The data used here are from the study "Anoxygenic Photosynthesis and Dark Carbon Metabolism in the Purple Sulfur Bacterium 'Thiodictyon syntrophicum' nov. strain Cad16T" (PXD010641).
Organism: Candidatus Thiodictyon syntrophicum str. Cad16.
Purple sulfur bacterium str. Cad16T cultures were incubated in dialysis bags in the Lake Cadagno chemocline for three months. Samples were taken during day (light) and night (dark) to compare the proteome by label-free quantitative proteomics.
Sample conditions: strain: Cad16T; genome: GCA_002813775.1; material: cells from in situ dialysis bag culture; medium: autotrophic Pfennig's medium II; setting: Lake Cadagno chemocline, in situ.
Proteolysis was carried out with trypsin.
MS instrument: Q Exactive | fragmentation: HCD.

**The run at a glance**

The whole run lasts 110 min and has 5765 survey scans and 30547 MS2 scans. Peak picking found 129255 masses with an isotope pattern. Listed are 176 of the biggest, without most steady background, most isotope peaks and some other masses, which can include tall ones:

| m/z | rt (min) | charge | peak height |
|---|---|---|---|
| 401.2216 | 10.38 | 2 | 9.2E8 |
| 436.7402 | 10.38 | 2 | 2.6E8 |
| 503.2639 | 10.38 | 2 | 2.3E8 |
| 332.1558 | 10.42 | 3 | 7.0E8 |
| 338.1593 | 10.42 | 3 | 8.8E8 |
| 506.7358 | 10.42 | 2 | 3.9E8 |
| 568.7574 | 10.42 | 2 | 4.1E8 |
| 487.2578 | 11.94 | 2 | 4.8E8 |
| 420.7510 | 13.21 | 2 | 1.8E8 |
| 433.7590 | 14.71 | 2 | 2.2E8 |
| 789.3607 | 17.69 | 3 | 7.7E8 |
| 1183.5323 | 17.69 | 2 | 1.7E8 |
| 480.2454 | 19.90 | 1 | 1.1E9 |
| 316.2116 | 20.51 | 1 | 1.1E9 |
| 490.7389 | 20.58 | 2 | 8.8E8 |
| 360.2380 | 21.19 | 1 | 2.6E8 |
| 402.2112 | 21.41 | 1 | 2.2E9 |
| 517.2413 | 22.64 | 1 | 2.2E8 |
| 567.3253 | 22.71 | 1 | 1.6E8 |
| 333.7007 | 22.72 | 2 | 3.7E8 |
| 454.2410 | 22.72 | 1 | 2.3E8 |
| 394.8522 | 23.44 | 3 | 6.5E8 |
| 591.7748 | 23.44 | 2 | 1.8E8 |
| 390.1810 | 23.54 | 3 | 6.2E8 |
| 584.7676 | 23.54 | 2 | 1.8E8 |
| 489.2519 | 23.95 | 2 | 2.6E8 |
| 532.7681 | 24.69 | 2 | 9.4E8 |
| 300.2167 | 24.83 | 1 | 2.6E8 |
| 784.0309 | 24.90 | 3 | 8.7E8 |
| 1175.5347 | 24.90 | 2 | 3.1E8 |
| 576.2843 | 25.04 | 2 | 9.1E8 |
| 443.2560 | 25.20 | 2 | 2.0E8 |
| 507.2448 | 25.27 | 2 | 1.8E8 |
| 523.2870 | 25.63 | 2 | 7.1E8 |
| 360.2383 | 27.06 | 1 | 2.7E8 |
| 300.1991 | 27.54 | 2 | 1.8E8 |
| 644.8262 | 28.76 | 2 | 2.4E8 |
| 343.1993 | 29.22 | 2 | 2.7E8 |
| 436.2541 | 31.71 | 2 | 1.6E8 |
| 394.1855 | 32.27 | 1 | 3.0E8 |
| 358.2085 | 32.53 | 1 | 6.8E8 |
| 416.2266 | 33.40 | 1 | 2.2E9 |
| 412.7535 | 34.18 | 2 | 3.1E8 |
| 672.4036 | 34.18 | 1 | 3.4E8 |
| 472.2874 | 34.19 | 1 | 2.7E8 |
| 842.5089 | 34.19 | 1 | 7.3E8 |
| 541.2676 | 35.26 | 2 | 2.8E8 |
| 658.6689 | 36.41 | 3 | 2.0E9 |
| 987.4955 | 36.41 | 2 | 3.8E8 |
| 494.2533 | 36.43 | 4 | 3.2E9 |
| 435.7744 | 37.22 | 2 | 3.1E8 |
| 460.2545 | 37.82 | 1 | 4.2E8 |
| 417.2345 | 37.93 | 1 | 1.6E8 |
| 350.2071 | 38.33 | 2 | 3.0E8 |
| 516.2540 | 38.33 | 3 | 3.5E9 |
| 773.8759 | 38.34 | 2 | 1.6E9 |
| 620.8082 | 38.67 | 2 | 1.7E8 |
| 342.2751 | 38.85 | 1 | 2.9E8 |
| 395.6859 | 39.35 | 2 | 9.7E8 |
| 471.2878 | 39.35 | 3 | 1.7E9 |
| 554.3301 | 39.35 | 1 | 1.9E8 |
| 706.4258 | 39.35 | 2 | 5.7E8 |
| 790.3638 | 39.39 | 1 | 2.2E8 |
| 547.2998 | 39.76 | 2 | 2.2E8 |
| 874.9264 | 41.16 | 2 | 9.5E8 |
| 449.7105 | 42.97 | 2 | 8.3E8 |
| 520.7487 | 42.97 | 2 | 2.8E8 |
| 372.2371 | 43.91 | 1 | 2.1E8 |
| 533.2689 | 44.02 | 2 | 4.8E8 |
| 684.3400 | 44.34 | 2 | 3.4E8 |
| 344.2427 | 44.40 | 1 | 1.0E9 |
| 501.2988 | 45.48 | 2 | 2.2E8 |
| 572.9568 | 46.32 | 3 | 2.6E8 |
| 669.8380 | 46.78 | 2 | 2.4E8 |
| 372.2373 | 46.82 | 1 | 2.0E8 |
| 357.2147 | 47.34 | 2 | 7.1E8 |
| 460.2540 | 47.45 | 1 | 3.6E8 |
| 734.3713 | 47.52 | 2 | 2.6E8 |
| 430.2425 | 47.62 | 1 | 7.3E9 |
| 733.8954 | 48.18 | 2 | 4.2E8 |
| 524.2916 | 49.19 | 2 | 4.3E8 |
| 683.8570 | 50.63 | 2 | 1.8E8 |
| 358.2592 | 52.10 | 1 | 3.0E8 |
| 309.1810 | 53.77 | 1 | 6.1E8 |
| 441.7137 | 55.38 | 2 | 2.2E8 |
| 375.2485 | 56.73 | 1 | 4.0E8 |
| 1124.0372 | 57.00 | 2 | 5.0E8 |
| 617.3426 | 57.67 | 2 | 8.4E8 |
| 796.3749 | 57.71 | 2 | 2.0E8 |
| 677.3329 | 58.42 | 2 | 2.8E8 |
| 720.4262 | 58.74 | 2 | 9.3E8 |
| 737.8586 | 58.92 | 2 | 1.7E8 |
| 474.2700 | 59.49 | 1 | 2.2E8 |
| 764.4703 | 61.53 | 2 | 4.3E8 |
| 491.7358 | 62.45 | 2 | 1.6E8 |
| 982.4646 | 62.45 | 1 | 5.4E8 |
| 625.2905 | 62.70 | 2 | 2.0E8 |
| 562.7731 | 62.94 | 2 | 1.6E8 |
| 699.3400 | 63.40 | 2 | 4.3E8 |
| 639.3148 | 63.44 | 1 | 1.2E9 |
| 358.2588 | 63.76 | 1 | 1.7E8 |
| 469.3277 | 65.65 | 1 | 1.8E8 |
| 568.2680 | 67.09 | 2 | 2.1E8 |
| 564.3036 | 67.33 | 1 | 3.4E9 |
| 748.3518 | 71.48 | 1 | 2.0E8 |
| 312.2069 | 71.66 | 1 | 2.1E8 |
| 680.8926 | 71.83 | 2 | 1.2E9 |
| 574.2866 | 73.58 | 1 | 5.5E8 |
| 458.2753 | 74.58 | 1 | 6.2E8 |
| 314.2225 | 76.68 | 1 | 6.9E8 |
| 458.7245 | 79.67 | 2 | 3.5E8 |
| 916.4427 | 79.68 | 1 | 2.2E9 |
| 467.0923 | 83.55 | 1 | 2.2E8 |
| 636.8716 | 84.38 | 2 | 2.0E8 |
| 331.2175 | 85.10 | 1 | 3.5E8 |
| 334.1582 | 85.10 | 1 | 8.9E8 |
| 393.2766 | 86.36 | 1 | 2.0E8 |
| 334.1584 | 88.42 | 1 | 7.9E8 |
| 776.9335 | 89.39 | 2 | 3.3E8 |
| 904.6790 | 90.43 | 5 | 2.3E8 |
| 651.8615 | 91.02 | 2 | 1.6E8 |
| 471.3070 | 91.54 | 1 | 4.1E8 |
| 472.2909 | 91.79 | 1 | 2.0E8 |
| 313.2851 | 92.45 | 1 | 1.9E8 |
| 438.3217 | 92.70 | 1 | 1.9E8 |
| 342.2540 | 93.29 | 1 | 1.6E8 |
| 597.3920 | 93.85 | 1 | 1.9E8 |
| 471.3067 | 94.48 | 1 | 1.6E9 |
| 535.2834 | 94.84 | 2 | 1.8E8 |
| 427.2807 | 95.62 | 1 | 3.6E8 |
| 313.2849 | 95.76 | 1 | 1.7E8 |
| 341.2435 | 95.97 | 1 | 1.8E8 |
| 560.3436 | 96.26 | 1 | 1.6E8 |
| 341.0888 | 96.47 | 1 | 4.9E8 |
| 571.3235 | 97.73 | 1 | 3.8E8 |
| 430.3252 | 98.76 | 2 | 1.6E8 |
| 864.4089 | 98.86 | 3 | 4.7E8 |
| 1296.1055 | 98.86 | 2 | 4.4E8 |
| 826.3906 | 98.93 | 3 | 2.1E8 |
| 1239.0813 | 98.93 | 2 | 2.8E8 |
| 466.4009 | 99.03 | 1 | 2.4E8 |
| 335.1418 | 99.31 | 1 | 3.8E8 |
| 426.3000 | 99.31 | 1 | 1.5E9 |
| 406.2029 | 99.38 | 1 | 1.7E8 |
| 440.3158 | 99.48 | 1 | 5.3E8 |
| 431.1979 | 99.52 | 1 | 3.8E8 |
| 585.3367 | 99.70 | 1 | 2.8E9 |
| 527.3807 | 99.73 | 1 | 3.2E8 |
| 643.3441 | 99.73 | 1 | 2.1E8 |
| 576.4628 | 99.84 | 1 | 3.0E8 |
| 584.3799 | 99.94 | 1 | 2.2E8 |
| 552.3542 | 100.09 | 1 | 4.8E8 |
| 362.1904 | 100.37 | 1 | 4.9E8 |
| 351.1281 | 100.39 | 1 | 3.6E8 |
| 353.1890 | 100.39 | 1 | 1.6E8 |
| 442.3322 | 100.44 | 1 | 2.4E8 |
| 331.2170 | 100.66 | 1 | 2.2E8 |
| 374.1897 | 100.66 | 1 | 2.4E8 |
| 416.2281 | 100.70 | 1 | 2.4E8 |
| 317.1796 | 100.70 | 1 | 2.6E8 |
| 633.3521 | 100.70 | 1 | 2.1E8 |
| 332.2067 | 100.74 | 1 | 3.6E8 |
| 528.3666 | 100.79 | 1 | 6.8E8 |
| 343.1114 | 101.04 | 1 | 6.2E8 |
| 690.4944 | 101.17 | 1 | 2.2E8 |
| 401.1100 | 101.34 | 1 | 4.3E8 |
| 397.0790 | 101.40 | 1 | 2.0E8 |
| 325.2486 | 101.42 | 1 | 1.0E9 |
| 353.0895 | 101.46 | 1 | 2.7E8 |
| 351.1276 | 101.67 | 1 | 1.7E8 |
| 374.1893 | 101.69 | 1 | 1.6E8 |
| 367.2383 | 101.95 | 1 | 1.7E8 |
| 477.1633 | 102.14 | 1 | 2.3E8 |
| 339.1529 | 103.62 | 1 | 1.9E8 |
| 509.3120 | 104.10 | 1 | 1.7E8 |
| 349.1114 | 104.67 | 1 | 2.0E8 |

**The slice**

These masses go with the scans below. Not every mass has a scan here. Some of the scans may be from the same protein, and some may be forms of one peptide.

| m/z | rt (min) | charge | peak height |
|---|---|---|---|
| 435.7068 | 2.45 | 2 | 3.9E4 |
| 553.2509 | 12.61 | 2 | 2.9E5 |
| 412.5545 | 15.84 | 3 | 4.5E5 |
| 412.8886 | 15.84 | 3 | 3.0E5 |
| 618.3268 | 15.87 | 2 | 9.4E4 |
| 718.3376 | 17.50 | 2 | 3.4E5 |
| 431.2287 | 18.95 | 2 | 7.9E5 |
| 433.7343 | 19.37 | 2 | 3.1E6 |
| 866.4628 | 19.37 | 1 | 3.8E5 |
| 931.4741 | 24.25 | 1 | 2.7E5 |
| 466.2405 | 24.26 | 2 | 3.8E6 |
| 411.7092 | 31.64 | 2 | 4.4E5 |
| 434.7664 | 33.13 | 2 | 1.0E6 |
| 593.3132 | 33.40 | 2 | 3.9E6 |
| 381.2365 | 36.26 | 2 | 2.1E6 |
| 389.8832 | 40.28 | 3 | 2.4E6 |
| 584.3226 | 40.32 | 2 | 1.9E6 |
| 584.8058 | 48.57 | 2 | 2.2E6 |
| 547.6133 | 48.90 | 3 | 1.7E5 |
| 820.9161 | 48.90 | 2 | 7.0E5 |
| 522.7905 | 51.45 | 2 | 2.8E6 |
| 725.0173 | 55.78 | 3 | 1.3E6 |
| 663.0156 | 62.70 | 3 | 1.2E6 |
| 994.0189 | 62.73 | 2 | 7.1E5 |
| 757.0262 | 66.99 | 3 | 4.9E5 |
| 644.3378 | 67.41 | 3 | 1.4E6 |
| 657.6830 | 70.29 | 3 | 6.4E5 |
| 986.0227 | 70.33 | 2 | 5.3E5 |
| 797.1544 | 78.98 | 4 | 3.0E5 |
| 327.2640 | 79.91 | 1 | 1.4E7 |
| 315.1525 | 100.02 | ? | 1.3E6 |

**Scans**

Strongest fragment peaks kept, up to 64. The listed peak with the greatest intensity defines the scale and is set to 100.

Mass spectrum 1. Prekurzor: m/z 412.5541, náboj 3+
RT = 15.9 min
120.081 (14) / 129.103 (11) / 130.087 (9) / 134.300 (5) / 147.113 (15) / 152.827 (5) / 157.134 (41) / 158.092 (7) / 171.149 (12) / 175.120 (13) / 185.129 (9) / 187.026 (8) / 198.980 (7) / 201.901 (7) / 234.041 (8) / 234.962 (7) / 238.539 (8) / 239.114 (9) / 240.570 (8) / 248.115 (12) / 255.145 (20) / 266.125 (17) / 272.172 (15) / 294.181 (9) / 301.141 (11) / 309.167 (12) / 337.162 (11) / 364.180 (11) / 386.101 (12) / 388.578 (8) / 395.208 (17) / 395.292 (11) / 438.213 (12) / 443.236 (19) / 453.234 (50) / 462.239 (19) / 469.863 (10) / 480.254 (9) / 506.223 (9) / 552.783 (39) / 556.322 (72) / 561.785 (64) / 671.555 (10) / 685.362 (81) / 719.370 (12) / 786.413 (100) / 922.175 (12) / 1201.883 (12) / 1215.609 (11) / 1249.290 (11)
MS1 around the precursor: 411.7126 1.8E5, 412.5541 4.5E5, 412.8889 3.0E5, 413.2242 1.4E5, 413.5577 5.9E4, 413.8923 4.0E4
Peak identities:
mz,ion
175.12,y1
272.17,y2
443.24,y4
556.32,y5
685.36,y6
786.41,y7
462.24,y8^2
561.79,y11^2
185.13,b2
158.09,y1-NH3
255.15,y2-NH3
453.23,y8-H2O^2
552.78,y11-H2O^2
157.13,a2
239.11,int. HT
266.13,int. GAH
337.16,int. AGAH
Proposed peptides: {"LAGAHTELGNPR": "secure, 99%"}
Source protein: Glycosyl hydrolase family 57 (THSYN_32380, A0A2K8UKB9, Candidatus Thiodictyon)

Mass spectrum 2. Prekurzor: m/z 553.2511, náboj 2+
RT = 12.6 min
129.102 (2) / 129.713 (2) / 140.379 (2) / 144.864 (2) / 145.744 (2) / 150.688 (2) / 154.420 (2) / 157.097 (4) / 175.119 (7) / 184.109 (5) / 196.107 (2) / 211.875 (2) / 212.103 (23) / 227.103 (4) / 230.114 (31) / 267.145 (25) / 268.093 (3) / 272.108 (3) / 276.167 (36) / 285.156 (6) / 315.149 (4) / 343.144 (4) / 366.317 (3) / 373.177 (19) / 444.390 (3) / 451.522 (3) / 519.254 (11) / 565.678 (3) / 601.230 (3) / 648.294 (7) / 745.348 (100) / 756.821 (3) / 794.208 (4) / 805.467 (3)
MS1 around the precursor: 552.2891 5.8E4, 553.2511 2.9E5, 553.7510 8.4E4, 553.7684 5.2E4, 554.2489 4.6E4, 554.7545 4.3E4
Peak identities:
mz,ion
175.12,y1
276.17,y2
519.25,y4
648.29,y5
745.35,y6
373.18,y6^2
230.11,b3
212.10,b3-H2O
343.14,b4-H2O
227.10,int. PE
Proposed peptides: {"AGTMPEQDTR": "secure, 99%"}
Source protein: Transmembrane protein (THSYN_18615, A0A2K8UAZ8, Candidatus Thiodictyon)

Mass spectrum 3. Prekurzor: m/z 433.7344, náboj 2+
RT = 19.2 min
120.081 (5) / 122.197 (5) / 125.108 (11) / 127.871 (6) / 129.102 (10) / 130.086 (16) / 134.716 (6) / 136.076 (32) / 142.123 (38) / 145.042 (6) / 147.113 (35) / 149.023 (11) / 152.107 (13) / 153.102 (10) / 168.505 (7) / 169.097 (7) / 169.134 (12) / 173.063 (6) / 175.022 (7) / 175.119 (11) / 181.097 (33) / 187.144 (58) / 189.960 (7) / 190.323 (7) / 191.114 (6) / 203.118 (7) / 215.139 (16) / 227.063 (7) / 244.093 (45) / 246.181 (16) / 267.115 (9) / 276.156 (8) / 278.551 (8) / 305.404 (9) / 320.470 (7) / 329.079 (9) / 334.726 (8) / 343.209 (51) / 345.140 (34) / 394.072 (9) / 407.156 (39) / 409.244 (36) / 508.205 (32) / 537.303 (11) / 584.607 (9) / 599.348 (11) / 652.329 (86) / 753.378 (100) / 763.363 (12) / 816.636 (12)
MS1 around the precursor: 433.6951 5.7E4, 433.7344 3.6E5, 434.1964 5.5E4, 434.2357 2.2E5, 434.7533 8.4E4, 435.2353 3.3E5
Peak identities:
mz,ion
147.11,y1
246.18,y2
409.24,y3
537.30,y4
652.33,y5
753.38,y6
215.14,b2
129.10,y1-H2O
130.09,y1-NH3
187.14,a2
244.09,int. DQ
345.14,int. TDQ
407.16,int. DQY
508.21,int. TDQY
136.08,imm Y
Proposed peptides: {"LTDQYVK": "secure, 99%"}
Source protein: Ribosome-recycling factor (frr, A0A2K8UCN4, Candidatus Thiodictyon)

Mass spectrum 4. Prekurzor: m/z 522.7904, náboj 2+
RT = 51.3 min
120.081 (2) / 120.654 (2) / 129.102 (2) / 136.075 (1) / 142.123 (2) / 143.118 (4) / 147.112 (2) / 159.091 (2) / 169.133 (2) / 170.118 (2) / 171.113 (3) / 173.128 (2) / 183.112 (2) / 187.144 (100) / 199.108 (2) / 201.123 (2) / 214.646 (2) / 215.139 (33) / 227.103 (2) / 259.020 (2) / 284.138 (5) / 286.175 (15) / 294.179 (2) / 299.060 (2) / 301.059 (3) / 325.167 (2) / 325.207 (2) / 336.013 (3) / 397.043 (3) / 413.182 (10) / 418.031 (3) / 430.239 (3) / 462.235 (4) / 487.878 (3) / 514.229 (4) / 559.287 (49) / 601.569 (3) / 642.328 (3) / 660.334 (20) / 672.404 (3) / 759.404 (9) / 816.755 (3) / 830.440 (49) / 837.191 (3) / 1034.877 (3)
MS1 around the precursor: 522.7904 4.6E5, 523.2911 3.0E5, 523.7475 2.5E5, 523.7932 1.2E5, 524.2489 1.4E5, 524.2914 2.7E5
Peak identities:
mz,ion
147.11,y1
462.24,y3
559.29,y4
660.33,y5
759.40,y6
830.44,y7
215.14,b2
286.18,b3
129.10,y1-H2O
642.33,y5-H2O
187.14,a2
143.12,int. AV-CO
171.11,int. AV
173.13,int. VT-CO
183.11,int. VT-H2O
199.11,int. TP
201.12,int. VT
284.14,int. PW
413.18,int. PWE
514.23,int. TPWE
159.09,imm W
Proposed peptides: {"TLAVTPWEK": "secure, 99%"}
Source protein: Ribosome-recycling factor (frr, A0A2K8UCN4, Candidatus Thiodictyon)

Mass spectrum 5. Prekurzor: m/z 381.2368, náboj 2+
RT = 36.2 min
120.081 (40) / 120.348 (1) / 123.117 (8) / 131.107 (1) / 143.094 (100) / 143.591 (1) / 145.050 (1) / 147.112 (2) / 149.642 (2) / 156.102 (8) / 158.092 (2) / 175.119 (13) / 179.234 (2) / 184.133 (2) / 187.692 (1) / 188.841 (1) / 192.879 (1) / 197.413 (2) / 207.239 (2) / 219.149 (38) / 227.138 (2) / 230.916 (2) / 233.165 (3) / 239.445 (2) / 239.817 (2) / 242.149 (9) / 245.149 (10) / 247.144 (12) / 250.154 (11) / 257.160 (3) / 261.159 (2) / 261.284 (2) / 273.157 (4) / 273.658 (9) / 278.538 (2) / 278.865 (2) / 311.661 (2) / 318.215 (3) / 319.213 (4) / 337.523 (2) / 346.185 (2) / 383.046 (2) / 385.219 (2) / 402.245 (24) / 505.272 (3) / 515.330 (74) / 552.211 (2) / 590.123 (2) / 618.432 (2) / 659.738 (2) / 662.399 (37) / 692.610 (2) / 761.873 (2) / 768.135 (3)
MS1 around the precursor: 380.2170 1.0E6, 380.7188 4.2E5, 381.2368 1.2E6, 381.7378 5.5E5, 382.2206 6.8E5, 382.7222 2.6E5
Peak identities: no ion series assigned
Proposed peptides: no confident match

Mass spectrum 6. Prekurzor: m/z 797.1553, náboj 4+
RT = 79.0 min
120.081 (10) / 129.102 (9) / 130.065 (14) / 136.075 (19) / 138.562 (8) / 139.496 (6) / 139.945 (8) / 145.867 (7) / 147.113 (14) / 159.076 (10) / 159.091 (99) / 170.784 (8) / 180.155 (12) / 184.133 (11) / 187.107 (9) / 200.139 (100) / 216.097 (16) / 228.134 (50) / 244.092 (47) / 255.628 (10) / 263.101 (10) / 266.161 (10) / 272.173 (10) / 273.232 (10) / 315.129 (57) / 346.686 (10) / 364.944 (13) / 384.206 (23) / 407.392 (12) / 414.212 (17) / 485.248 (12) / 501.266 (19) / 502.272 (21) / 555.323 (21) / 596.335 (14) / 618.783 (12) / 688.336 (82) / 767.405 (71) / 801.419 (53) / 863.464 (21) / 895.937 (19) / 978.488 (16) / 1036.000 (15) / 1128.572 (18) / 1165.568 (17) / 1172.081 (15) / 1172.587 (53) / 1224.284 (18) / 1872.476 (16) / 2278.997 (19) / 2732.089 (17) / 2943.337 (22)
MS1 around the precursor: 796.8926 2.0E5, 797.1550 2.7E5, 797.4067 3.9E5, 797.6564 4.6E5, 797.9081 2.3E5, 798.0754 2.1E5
Peak identities:
mz,ion
147.11,y1
555.32,y5
767.41,y7
384.21,y7^2
1128.57,y20^2
1172.08,y21^2
228.13,b2
414.21,b3
485.25,b4
129.10,y1-H2O
266.16,y2-H2O
200.14,a2
216.10,int. AGS
136.08,imm Y
159.09,imm W
Proposed peptides: {"NIWAGSTISPGLLRPEYVGYEDPDGTLHK": "probable, 90%"}
Source protein: Glycosyl hydrolase family 57 (THSYN_32380, A0A2K8UKB9, Candidatus Thiodictyon)

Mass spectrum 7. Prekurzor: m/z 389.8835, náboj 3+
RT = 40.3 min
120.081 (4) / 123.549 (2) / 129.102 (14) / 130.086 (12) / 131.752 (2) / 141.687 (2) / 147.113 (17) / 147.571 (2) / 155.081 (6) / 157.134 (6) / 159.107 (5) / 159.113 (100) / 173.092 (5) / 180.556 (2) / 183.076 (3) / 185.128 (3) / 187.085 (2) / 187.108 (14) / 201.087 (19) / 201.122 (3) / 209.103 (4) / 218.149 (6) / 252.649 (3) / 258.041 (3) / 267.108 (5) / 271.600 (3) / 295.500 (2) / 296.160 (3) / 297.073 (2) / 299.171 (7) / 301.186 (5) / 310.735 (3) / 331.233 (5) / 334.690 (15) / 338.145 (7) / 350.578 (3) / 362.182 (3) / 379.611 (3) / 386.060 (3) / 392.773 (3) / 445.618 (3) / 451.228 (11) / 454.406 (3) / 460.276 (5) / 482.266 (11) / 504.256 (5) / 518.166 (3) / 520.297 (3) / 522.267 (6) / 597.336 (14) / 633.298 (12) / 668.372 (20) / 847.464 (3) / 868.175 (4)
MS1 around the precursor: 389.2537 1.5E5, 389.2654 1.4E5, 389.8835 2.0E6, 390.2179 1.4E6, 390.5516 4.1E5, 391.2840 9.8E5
Peak identities:
mz,ion
147.11,y1
218.15,y2
331.23,y3
460.28,y4
597.34,y5
299.17,y5^2
668.37,y6
334.69,y6^2
187.11,b2
129.10,y1-H2O
130.09,y1-NH3
201.12,y2-NH3
159.11,a2
157.13,int. AL-CO
173.09,int. EA-CO
183.08,int. EA-H2O
185.13,int. AL
201.09,int. EA
209.10,int. AH
267.11,int. HE
338.15,int. AHE
451.23,int. LAHE
Proposed peptides: {"SVEALAHELAK": "secure, 99%"}
Source protein: Ribosome-recycling factor (frr, A0A2K8UCN4, Candidatus Thiodictyon)

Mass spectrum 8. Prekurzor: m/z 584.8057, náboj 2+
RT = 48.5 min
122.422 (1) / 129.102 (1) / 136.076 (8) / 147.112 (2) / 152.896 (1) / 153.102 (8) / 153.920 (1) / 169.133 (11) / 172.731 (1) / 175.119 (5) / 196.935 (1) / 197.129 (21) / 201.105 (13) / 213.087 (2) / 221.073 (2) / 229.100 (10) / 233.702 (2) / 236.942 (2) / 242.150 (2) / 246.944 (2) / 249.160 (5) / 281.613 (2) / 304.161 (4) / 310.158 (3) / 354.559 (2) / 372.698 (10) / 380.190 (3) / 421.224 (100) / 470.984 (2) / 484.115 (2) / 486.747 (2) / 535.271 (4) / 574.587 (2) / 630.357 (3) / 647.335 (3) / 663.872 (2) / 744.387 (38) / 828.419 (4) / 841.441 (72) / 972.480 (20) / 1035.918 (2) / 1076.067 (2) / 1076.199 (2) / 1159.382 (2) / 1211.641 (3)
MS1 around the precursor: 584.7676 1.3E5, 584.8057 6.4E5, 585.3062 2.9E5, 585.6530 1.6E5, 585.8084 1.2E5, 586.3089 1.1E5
Peak identities:
mz,ion
175.12,y1
304.16,y2
647.34,y5
744.39,y6
372.70,y6^2
841.44,y7
421.22,y7^2
972.48,y8
486.75,y8^2
535.27,y9^2
197.13,b2
310.16,b3-H2O
169.13,a2
201.11,int. PM-CO
229.10,int. PM
Proposed peptides: {"VPMPPLTEER": "secure, 99%"}
Source protein: Ribosome-recycling factor (frr, A0A2K8UCN4, Candidatus Thiodictyon)

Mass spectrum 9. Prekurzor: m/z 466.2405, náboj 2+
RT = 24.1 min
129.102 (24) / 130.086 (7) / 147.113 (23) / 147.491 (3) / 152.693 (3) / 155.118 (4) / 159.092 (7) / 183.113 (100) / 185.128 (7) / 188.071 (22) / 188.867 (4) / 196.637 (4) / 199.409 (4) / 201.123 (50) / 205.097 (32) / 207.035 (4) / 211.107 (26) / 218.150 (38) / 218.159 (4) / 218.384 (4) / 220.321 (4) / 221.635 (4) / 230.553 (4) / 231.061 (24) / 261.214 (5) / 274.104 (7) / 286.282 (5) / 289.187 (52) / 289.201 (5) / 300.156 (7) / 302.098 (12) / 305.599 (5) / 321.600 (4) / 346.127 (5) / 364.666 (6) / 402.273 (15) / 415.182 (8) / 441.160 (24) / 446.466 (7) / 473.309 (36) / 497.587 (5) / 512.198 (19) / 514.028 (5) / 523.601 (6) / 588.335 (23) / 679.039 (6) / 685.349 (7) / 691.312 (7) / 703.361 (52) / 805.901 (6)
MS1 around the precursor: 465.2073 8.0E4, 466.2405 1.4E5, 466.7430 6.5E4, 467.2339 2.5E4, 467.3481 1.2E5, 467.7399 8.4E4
Peak identities:
mz,ion
147.11,y1
218.15,y2
289.19,y3
402.27,y4
473.31,y5
588.34,y6
703.36,y7
129.10,y1-H2O
130.09,y1-NH3
685.35,y7-H2O
211.11,b2-H2O
441.16,b4-H2O
512.20,b5-H2O
201.12,a2
185.13,int. AL
231.06,int. DD
300.16,int. DAL
302.10,int. DDA
415.18,int. DDAL
Proposed peptides: {"EVDDALAAK": "secure, 99%"}
Source protein: Ribosome-recycling factor (frr, A0A2K8UCN4, Candidatus Thiodictyon)

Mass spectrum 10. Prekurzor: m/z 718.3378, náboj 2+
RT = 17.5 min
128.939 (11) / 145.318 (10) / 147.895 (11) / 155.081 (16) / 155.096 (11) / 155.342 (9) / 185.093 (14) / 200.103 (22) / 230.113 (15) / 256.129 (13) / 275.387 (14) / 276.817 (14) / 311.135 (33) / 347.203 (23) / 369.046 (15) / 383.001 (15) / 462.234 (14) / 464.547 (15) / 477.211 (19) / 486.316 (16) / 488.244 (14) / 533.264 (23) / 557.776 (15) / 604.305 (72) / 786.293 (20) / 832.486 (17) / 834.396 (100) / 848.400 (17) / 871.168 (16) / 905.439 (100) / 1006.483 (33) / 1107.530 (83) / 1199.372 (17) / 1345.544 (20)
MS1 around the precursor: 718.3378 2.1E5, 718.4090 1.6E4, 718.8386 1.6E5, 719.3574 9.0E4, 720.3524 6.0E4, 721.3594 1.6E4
Peak identities:
mz,ion
347.20,y3
462.23,y4
533.26,y5
604.31,y6
834.40,y8
905.44,y9
1006.48,y10
1107.53,y11
311.14,b3-H2O
200.10,int. AQ
230.11,int. QT
Proposed peptides: {"EAQTTATEAADTAR": "secure, 99%"}
Source protein: Transmembrane protein (THSYN_18615, A0A2K8UAZ8, Candidatus Thiodictyon)

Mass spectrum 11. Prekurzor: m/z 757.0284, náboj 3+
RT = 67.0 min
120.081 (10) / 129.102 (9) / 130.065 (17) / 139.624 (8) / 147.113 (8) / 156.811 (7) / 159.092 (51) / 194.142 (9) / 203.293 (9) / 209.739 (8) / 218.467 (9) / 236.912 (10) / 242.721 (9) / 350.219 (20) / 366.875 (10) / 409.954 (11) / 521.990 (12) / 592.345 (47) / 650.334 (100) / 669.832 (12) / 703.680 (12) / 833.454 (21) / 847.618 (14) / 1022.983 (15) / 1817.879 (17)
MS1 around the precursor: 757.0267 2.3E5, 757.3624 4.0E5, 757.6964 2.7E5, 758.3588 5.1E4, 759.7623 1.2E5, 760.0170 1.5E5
Peak identities:
mz,ion
147.11,y1
650.33,y5
350.22,b3
592.35,b5
833.45,b8
129.10,y1-H2O
120.08,imm F
159.09,imm W
Proposed peptides: {"VIHIEPGSWAGADNGDPQFMK": "probable, 90%"}
Source protein: Glycosyl hydrolase family 57 (THSYN_32380, A0A2K8UKB9, Candidatus Thiodictyon)

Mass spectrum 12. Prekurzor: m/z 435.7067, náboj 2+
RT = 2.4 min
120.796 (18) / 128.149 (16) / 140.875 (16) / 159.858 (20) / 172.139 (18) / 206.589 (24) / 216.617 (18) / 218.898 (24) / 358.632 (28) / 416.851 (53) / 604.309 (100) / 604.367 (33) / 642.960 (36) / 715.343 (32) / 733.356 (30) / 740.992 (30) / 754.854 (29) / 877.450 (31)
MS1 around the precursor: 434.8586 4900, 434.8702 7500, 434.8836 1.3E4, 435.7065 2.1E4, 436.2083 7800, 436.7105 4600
Peak identities:
mz,ion
604.31,y5
733.36,y6
715.34,y6-H2O
Proposed peptides: {"HETEQAR": "favoured, 65%"}
Source protein: Ribosome-recycling factor (frr, A0A2K8UCN4, Candidatus Thiodictyon), if the peptide is right

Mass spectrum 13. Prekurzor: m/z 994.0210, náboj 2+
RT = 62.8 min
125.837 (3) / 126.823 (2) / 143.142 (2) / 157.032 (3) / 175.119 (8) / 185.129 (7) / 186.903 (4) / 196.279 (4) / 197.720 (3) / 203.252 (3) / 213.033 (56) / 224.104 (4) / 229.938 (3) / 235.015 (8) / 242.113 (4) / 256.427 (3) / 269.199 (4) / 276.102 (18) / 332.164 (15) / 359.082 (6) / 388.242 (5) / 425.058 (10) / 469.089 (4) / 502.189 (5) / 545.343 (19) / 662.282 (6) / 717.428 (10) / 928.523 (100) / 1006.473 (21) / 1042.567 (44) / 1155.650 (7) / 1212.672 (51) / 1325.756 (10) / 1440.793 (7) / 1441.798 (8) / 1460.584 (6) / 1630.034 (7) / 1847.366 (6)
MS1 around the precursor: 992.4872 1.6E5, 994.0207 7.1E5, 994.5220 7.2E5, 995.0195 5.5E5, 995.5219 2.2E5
Peak identities:
mz,ion
175.12,y1
545.34,y5
717.43,y7
928.52,y9
1042.57,y10
1155.65,y11
1212.67,y12
1325.76,y13
1440.79,y14
185.13,b2
332.16,b3
662.28,b6
276.10,int. M(+15.99)Q
1441.80,y14 iso1
Proposed peptides: {"AIM(+15.99)QSDLGLNPNTAGTVIR": "secure, 99%"}
Source protein: Ribosome-recycling factor (frr, A0A2K8UCN4, Candidatus Thiodictyon)

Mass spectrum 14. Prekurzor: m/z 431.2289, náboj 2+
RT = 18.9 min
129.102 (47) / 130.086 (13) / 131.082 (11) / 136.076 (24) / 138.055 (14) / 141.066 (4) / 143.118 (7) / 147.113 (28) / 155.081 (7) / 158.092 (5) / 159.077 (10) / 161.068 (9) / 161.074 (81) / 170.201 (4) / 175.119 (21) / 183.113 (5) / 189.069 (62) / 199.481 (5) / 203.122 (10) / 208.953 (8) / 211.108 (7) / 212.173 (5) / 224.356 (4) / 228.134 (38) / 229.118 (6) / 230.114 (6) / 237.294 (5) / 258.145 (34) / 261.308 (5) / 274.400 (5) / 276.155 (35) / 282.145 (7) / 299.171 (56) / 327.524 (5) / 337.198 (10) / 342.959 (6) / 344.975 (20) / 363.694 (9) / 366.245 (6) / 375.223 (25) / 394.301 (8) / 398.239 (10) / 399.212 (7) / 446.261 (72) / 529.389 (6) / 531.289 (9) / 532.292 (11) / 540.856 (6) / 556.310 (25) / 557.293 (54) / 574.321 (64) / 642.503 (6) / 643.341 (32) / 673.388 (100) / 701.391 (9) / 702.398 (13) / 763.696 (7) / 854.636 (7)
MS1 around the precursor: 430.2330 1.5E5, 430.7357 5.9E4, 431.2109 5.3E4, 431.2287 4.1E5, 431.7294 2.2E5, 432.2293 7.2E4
Peak identities:
mz,ion
147.11,y1
276.16,y2
375.22,y3
446.26,y4
574.32,y5
673.39,y6
337.20,y6^2
189.07,b2
129.10,y1-H2O
130.09,y1-NH3
258.15,y2-H2O
556.31,y5-H2O
557.29,y5-NH3
161.07,a2
211.11,int. VE-H2O
228.13,int. VQ
229.12,int. VE
299.17,int. VQA
398.24,int. VQAV
Proposed peptides: {"GMVQAVEK": "secure, 99%"}
Source protein: Ribosome-recycling factor (frr, A0A2K8UCN4, Candidatus Thiodictyon)

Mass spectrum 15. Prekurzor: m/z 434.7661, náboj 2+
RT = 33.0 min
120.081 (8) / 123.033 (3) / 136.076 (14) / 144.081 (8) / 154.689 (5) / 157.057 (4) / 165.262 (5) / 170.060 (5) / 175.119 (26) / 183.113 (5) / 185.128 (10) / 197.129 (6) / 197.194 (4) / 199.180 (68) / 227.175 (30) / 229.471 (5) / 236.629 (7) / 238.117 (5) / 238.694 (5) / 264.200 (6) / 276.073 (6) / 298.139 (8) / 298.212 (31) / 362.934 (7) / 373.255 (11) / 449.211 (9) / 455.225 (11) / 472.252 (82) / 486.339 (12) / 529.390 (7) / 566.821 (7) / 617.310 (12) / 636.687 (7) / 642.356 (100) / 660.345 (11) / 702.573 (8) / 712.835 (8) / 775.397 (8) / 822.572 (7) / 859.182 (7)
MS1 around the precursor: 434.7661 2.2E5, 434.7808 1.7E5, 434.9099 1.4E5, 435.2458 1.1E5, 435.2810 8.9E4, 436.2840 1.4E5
Peak identities:
mz,ion
175.12,y1
472.25,y4
236.63,y4^2
642.36,y6
227.18,b2
298.21,b3
455.23,y4-NH3
199.18,a2
185.13,int. IA
197.13,int. VP
298.14,int. PAE
Proposed peptides: {"IIAVPAER": "uncertain, 55%"}
Source protein: Glycosyl hydrolase family 57 (THSYN_32380, A0A2K8UKB9, Candidatus Thiodictyon), if the peptide is right

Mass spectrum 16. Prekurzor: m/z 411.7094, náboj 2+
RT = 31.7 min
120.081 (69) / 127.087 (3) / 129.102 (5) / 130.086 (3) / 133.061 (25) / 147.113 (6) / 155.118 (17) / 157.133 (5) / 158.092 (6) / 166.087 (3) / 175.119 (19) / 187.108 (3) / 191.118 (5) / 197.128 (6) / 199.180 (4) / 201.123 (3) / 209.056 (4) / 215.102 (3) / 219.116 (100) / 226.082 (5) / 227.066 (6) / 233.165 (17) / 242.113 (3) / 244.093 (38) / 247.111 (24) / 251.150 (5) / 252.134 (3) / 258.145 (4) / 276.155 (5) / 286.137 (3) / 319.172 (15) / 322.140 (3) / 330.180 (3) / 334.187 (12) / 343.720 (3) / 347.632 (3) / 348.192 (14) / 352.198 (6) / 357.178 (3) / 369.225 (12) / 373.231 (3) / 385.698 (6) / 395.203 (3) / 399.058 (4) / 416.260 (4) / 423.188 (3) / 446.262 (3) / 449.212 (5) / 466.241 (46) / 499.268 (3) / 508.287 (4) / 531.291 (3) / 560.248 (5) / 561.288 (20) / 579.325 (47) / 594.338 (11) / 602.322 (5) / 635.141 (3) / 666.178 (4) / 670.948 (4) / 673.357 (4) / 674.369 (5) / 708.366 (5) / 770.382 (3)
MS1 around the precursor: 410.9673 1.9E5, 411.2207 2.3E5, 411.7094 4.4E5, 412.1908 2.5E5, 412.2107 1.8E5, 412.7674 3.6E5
Peak identities:
mz,ion
175.12,y1
319.17,y3
466.24,y4
579.33,y5
244.09,b2
357.18,b3
158.09,y1-NH3
449.21,y4-NH3
226.08,b2-H2O
227.07,b2-NH3
120.08,imm F
Proposed peptides: {"DQIFGSR": "probable, 90%"}
Source protein: Glycosyl hydrolase family 57 (THSYN_32380, A0A2K8UKB9, Candidatus Thiodictyon)

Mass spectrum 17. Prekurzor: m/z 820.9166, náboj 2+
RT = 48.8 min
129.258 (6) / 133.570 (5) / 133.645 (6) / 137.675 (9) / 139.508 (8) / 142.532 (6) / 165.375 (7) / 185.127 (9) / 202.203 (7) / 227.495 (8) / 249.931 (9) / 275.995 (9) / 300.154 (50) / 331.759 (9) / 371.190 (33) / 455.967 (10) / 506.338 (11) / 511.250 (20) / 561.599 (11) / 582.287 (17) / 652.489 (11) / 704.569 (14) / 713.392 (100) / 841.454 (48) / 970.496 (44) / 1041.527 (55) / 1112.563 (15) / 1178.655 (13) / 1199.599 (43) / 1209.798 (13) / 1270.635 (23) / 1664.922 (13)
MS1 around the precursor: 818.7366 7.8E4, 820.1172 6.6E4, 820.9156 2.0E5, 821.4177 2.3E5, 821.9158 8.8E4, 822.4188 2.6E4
Peak identities:
mz,ion
713.39,y7
841.45,y8
970.50,y9
1041.53,y10
1112.56,y11
1199.60,y12
1270.64,y13
300.15,b3
371.19,b4
511.25,b6-H2O
582.29,b7-H2O
185.13,int. AL
Proposed peptides: {"DALAASAAEQPAAEVAR": "secure, 99%"}
Source protein: Transmembrane protein (THSYN_18615, A0A2K8UAZ8, Candidatus Thiodictyon)

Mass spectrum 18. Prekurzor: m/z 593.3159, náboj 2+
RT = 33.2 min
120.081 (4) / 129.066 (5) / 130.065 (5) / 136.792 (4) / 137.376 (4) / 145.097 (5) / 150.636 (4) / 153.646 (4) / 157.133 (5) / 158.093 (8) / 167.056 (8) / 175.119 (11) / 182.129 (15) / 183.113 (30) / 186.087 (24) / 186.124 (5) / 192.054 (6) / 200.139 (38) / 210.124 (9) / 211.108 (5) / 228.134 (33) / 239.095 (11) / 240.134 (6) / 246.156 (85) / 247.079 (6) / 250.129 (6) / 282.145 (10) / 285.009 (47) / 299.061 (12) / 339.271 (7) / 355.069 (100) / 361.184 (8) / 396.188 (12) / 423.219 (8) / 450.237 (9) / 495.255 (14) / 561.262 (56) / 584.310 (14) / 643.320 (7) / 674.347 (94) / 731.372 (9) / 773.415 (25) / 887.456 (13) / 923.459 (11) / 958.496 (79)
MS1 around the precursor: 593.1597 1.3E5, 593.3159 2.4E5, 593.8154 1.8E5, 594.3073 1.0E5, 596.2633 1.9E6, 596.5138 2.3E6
Peak identities:
mz,ion
175.12,y1
246.16,y2
361.18,y3
561.26,y5
674.35,y6
773.42,y7
887.46,y8
958.50,y9
228.13,b2
158.09,y1-NH3
210.12,b2-H2O
211.11,b2-NH3
282.15,b3-NH3
396.19,b4-NH3
495.26,b5-NH3
200.14,a2
584.31,precursor-H2O^2
186.09,int. AN
Proposed peptides: {"QVANVIAEDAR": "secure, 99%"}
Source protein: Ribosome-recycling factor (frr, A0A2K8UCN4, Candidatus Thiodictyon)

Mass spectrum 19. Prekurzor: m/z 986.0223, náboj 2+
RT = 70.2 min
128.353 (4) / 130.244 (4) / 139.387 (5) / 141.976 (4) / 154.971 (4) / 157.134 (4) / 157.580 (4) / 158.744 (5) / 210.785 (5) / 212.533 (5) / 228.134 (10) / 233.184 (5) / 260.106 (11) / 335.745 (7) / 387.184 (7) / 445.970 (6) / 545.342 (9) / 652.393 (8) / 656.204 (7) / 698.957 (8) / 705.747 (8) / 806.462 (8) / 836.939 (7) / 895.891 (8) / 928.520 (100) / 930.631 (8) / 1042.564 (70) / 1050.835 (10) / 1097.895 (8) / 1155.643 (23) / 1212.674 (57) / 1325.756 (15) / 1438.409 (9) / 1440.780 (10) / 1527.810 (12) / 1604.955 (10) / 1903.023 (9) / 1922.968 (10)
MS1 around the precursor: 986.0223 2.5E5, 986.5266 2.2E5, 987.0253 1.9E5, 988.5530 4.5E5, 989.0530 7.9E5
Against scan 13, this peptide measures about 16.00 Da lighter. Shared peaks include that scan's y5, y9, y10, y11, y12, y13 and y14.
Peak identities:
mz,ion
545.34,y5
928.52,y9
1042.56,y10
1155.64,y11
1212.67,y12
1325.76,y13
1440.78,y14
1527.81,y15
157.13,a2
228.13,int. LN
260.11,int. MQ
Proposed peptides: {"AIMQSDLGLNPNTAGTVIR": "probable, 90%"}
Source protein: Ribosome-recycling factor (frr, A0A2K8UCN4, Candidatus Thiodictyon)

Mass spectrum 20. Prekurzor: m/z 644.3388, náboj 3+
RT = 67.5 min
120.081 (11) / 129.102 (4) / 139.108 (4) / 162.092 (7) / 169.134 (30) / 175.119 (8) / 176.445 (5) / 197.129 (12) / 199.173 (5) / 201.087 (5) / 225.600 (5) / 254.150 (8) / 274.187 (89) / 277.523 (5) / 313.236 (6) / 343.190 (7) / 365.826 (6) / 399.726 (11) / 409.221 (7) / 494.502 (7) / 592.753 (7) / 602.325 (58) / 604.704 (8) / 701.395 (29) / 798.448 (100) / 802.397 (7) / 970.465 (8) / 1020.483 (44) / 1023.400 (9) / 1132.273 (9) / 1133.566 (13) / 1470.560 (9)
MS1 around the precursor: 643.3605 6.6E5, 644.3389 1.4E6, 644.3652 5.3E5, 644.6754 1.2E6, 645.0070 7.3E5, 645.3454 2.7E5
Peak identities:
mz,ion
175.12,y1
274.19,y2
602.33,y6
701.40,y7
798.45,y8
399.73,y8^2
409.22,b4
1020.48,b9
1133.57,b10
254.15,b3-H2O
802.40,b7-H2O
169.13,int. PV-CO
197.13,int. PV
201.09,int. AE
120.08,imm F
Proposed peptides: {"VTAHYFTAELPVGVGDVR": "probable, 90%"}
Source protein: Glycosyl hydrolase family 57 (THSYN_32380, A0A2K8UKB9, Candidatus Thiodictyon)

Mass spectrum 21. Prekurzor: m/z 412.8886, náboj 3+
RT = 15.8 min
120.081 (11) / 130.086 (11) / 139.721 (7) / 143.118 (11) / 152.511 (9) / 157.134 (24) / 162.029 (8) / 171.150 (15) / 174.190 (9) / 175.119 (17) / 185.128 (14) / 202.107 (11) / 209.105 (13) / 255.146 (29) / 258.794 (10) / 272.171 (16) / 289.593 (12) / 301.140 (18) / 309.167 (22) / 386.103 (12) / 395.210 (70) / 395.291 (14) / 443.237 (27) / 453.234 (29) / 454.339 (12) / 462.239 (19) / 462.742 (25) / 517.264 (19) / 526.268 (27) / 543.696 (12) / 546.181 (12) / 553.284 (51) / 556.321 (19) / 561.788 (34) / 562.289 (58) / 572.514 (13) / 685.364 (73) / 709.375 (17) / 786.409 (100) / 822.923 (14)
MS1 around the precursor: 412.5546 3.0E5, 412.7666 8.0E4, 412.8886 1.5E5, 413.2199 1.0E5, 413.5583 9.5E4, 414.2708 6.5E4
Peak identities:
mz,ion
175.12,y1
272.17,y2
443.24,y4
556.32,y5
685.36,y6
786.41,y7
462.24,y8^2
526.27,y10^2
561.79,y11^2
185.13,b2
255.15,y2-NH3
453.23,y8-H2O^2
517.26,y10-H2O^2
157.13,a2
209.11,int. AH
462.74,y8^2 iso1
562.29,y11^2 iso1
Proposed peptides: {"LAGAHTELGNPR at M+1": "secure, 99%"}
Source protein: Glycosyl hydrolase family 57 (THSYN_32380, A0A2K8UKB9, Candidatus Thiodictyon)

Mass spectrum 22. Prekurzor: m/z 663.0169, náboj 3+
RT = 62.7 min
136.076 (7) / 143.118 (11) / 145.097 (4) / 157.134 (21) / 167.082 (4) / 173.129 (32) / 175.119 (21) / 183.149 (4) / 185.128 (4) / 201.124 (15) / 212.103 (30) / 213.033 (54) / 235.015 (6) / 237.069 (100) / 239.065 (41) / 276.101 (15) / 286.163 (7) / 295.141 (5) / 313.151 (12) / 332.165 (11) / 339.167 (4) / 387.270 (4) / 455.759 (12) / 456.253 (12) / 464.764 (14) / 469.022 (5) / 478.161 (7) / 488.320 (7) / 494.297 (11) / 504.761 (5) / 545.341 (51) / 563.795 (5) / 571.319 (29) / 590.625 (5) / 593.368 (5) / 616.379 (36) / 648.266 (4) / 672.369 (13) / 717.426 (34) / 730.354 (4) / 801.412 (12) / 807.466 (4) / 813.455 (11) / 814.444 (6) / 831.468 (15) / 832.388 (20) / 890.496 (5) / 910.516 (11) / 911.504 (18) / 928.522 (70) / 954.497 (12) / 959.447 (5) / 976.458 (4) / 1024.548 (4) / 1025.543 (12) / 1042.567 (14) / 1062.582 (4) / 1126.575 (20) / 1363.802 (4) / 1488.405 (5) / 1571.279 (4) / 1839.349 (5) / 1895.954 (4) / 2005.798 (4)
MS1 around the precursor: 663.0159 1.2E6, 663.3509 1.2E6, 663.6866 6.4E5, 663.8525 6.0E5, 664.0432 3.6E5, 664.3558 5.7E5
Same neutral mass as scan 13, in a different charge state and at about the same time. Recurring here: that scan's b2, b3, y1, y5, y7, y9 and y10.
Peak identities:
mz,ion
175.12,y1
387.27,y3
488.32,y4
545.34,y5
616.38,y6
717.43,y7
831.47,y8
928.52,y9
464.76,y9^2
1042.57,y10
185.13,b2
332.17,b3
832.39,b8
813.46,y8-H2O
814.44,y8-NH3
910.52,y9-H2O
455.76,y9-H2O^2
456.25,y9-NH3^2
1024.55,y10-H2O
1025.54,y10-NH3
157.13,a2
173.13,int. TV-CO
201.12,int. TV
212.10,int. NP
276.10,int. M(+15.99)Q
295.14,int. PNT-H2O
313.15,int. PNT
478.16,int. M(+15.99)QSD
Proposed peptides: {"AIM(+15.99)QSDLGLNPNTAGTVIR": "secure, 99%"}
Source protein: Ribosome-recycling factor (frr, A0A2K8UCN4, Candidatus Thiodictyon)

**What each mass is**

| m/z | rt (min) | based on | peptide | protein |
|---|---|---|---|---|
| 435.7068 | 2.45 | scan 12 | HETEQAR (uncertain) | frr, if the peptide is right |
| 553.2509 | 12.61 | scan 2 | AGTMPEQDTR | Transmembrane protein (A0A2K8UAZ8) |
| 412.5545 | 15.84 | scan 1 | LAGAHTELGNPR | Glycosyl hydrolase family 57 (A0A2K8UKB9) |
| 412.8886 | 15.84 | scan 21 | LAGAHTELGNPR at M+1 | Glycosyl hydrolase family 57 (A0A2K8UKB9) |
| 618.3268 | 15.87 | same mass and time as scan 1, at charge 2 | LAGAHTELGNPR | Glycosyl hydrolase family 57 (A0A2K8UKB9) |
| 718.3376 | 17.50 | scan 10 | EAQTTATEAADTAR | Transmembrane protein (A0A2K8UAZ8) |
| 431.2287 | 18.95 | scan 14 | GMVQAVEK | frr |
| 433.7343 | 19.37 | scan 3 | LTDQYVK | frr |
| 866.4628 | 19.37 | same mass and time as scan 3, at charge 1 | LTDQYVK | frr |
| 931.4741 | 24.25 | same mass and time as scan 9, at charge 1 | EVDDALAAK | frr |
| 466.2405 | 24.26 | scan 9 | EVDDALAAK | frr |
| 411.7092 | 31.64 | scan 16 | DQIFGSR | Glycosyl hydrolase family 57 (A0A2K8UKB9) |
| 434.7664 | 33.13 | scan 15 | IIAVPAER (uncertain) | Glycosyl hydrolase family 57 (A0A2K8UKB9), if the peptide is right |
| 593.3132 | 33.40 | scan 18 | QVANVIAEDAR | frr |
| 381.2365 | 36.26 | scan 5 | unassigned | - |
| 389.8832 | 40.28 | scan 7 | SVEALAHELAK | frr |
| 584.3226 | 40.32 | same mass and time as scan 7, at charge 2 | SVEALAHELAK | frr |
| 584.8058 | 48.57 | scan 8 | VPMPPLTEER | frr |
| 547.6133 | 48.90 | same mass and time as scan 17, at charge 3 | DALAASAAEQPAAEVAR | Transmembrane protein (A0A2K8UAZ8) |
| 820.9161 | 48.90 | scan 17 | DALAASAAEQPAAEVAR | Transmembrane protein (A0A2K8UAZ8) |
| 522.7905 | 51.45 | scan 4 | TLAVTPWEK | frr |
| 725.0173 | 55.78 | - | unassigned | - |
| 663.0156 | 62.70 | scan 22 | AIM(+15.99)QSDLGLNPNTAGTVIR | frr |
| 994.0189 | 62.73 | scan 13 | AIM(+15.99)QSDLGLNPNTAGTVIR | frr |
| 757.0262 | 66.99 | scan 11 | VIHIEPGSWAGADNGDPQFMK | Glycosyl hydrolase family 57 (A0A2K8UKB9) |
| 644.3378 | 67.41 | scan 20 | VTAHYFTAELPVGVGDVR | Glycosyl hydrolase family 57 (A0A2K8UKB9) |
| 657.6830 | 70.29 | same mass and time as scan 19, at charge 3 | AIMQSDLGLNPNTAGTVIR | frr |
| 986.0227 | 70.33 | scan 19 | AIMQSDLGLNPNTAGTVIR | frr |
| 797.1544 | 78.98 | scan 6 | NIWAGSTISPGLLRPEYVGYEDPDGTLHK | Glycosyl hydrolase family 57 (A0A2K8UKB9) |
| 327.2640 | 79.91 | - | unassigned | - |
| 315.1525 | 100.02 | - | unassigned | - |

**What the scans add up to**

- Scans 1, 6, 11, 16, 20 and 21: 5 peptides of Glycosyl hydrolase family 57 (THSYN_32380, A0A2K8UKB9, Candidatus Thiodictyon). These scans cover residues 161-167, 227-238, 349-377, 479-499 and 667-684 of its 707 residues. Scan 15 may belong here too.
- Scans 2, 10 and 17: 3 peptides of Transmembrane protein (THSYN_18615, A0A2K8UAZ8, Candidatus Thiodictyon). These scans cover residues 202-218, 226-235 and 269-282 of its 322 residues.
- Scans 3, 4, 7, 8, 9, 13, 14, 18, 19 and 22: 8 peptides of Ribosome-recycling factor (frr, A0A2K8UCN4, Candidatus Thiodictyon). These scans cover residues 16-26, 53-109 and 163-178 of its 185 residues. Scan 12 may belong here too.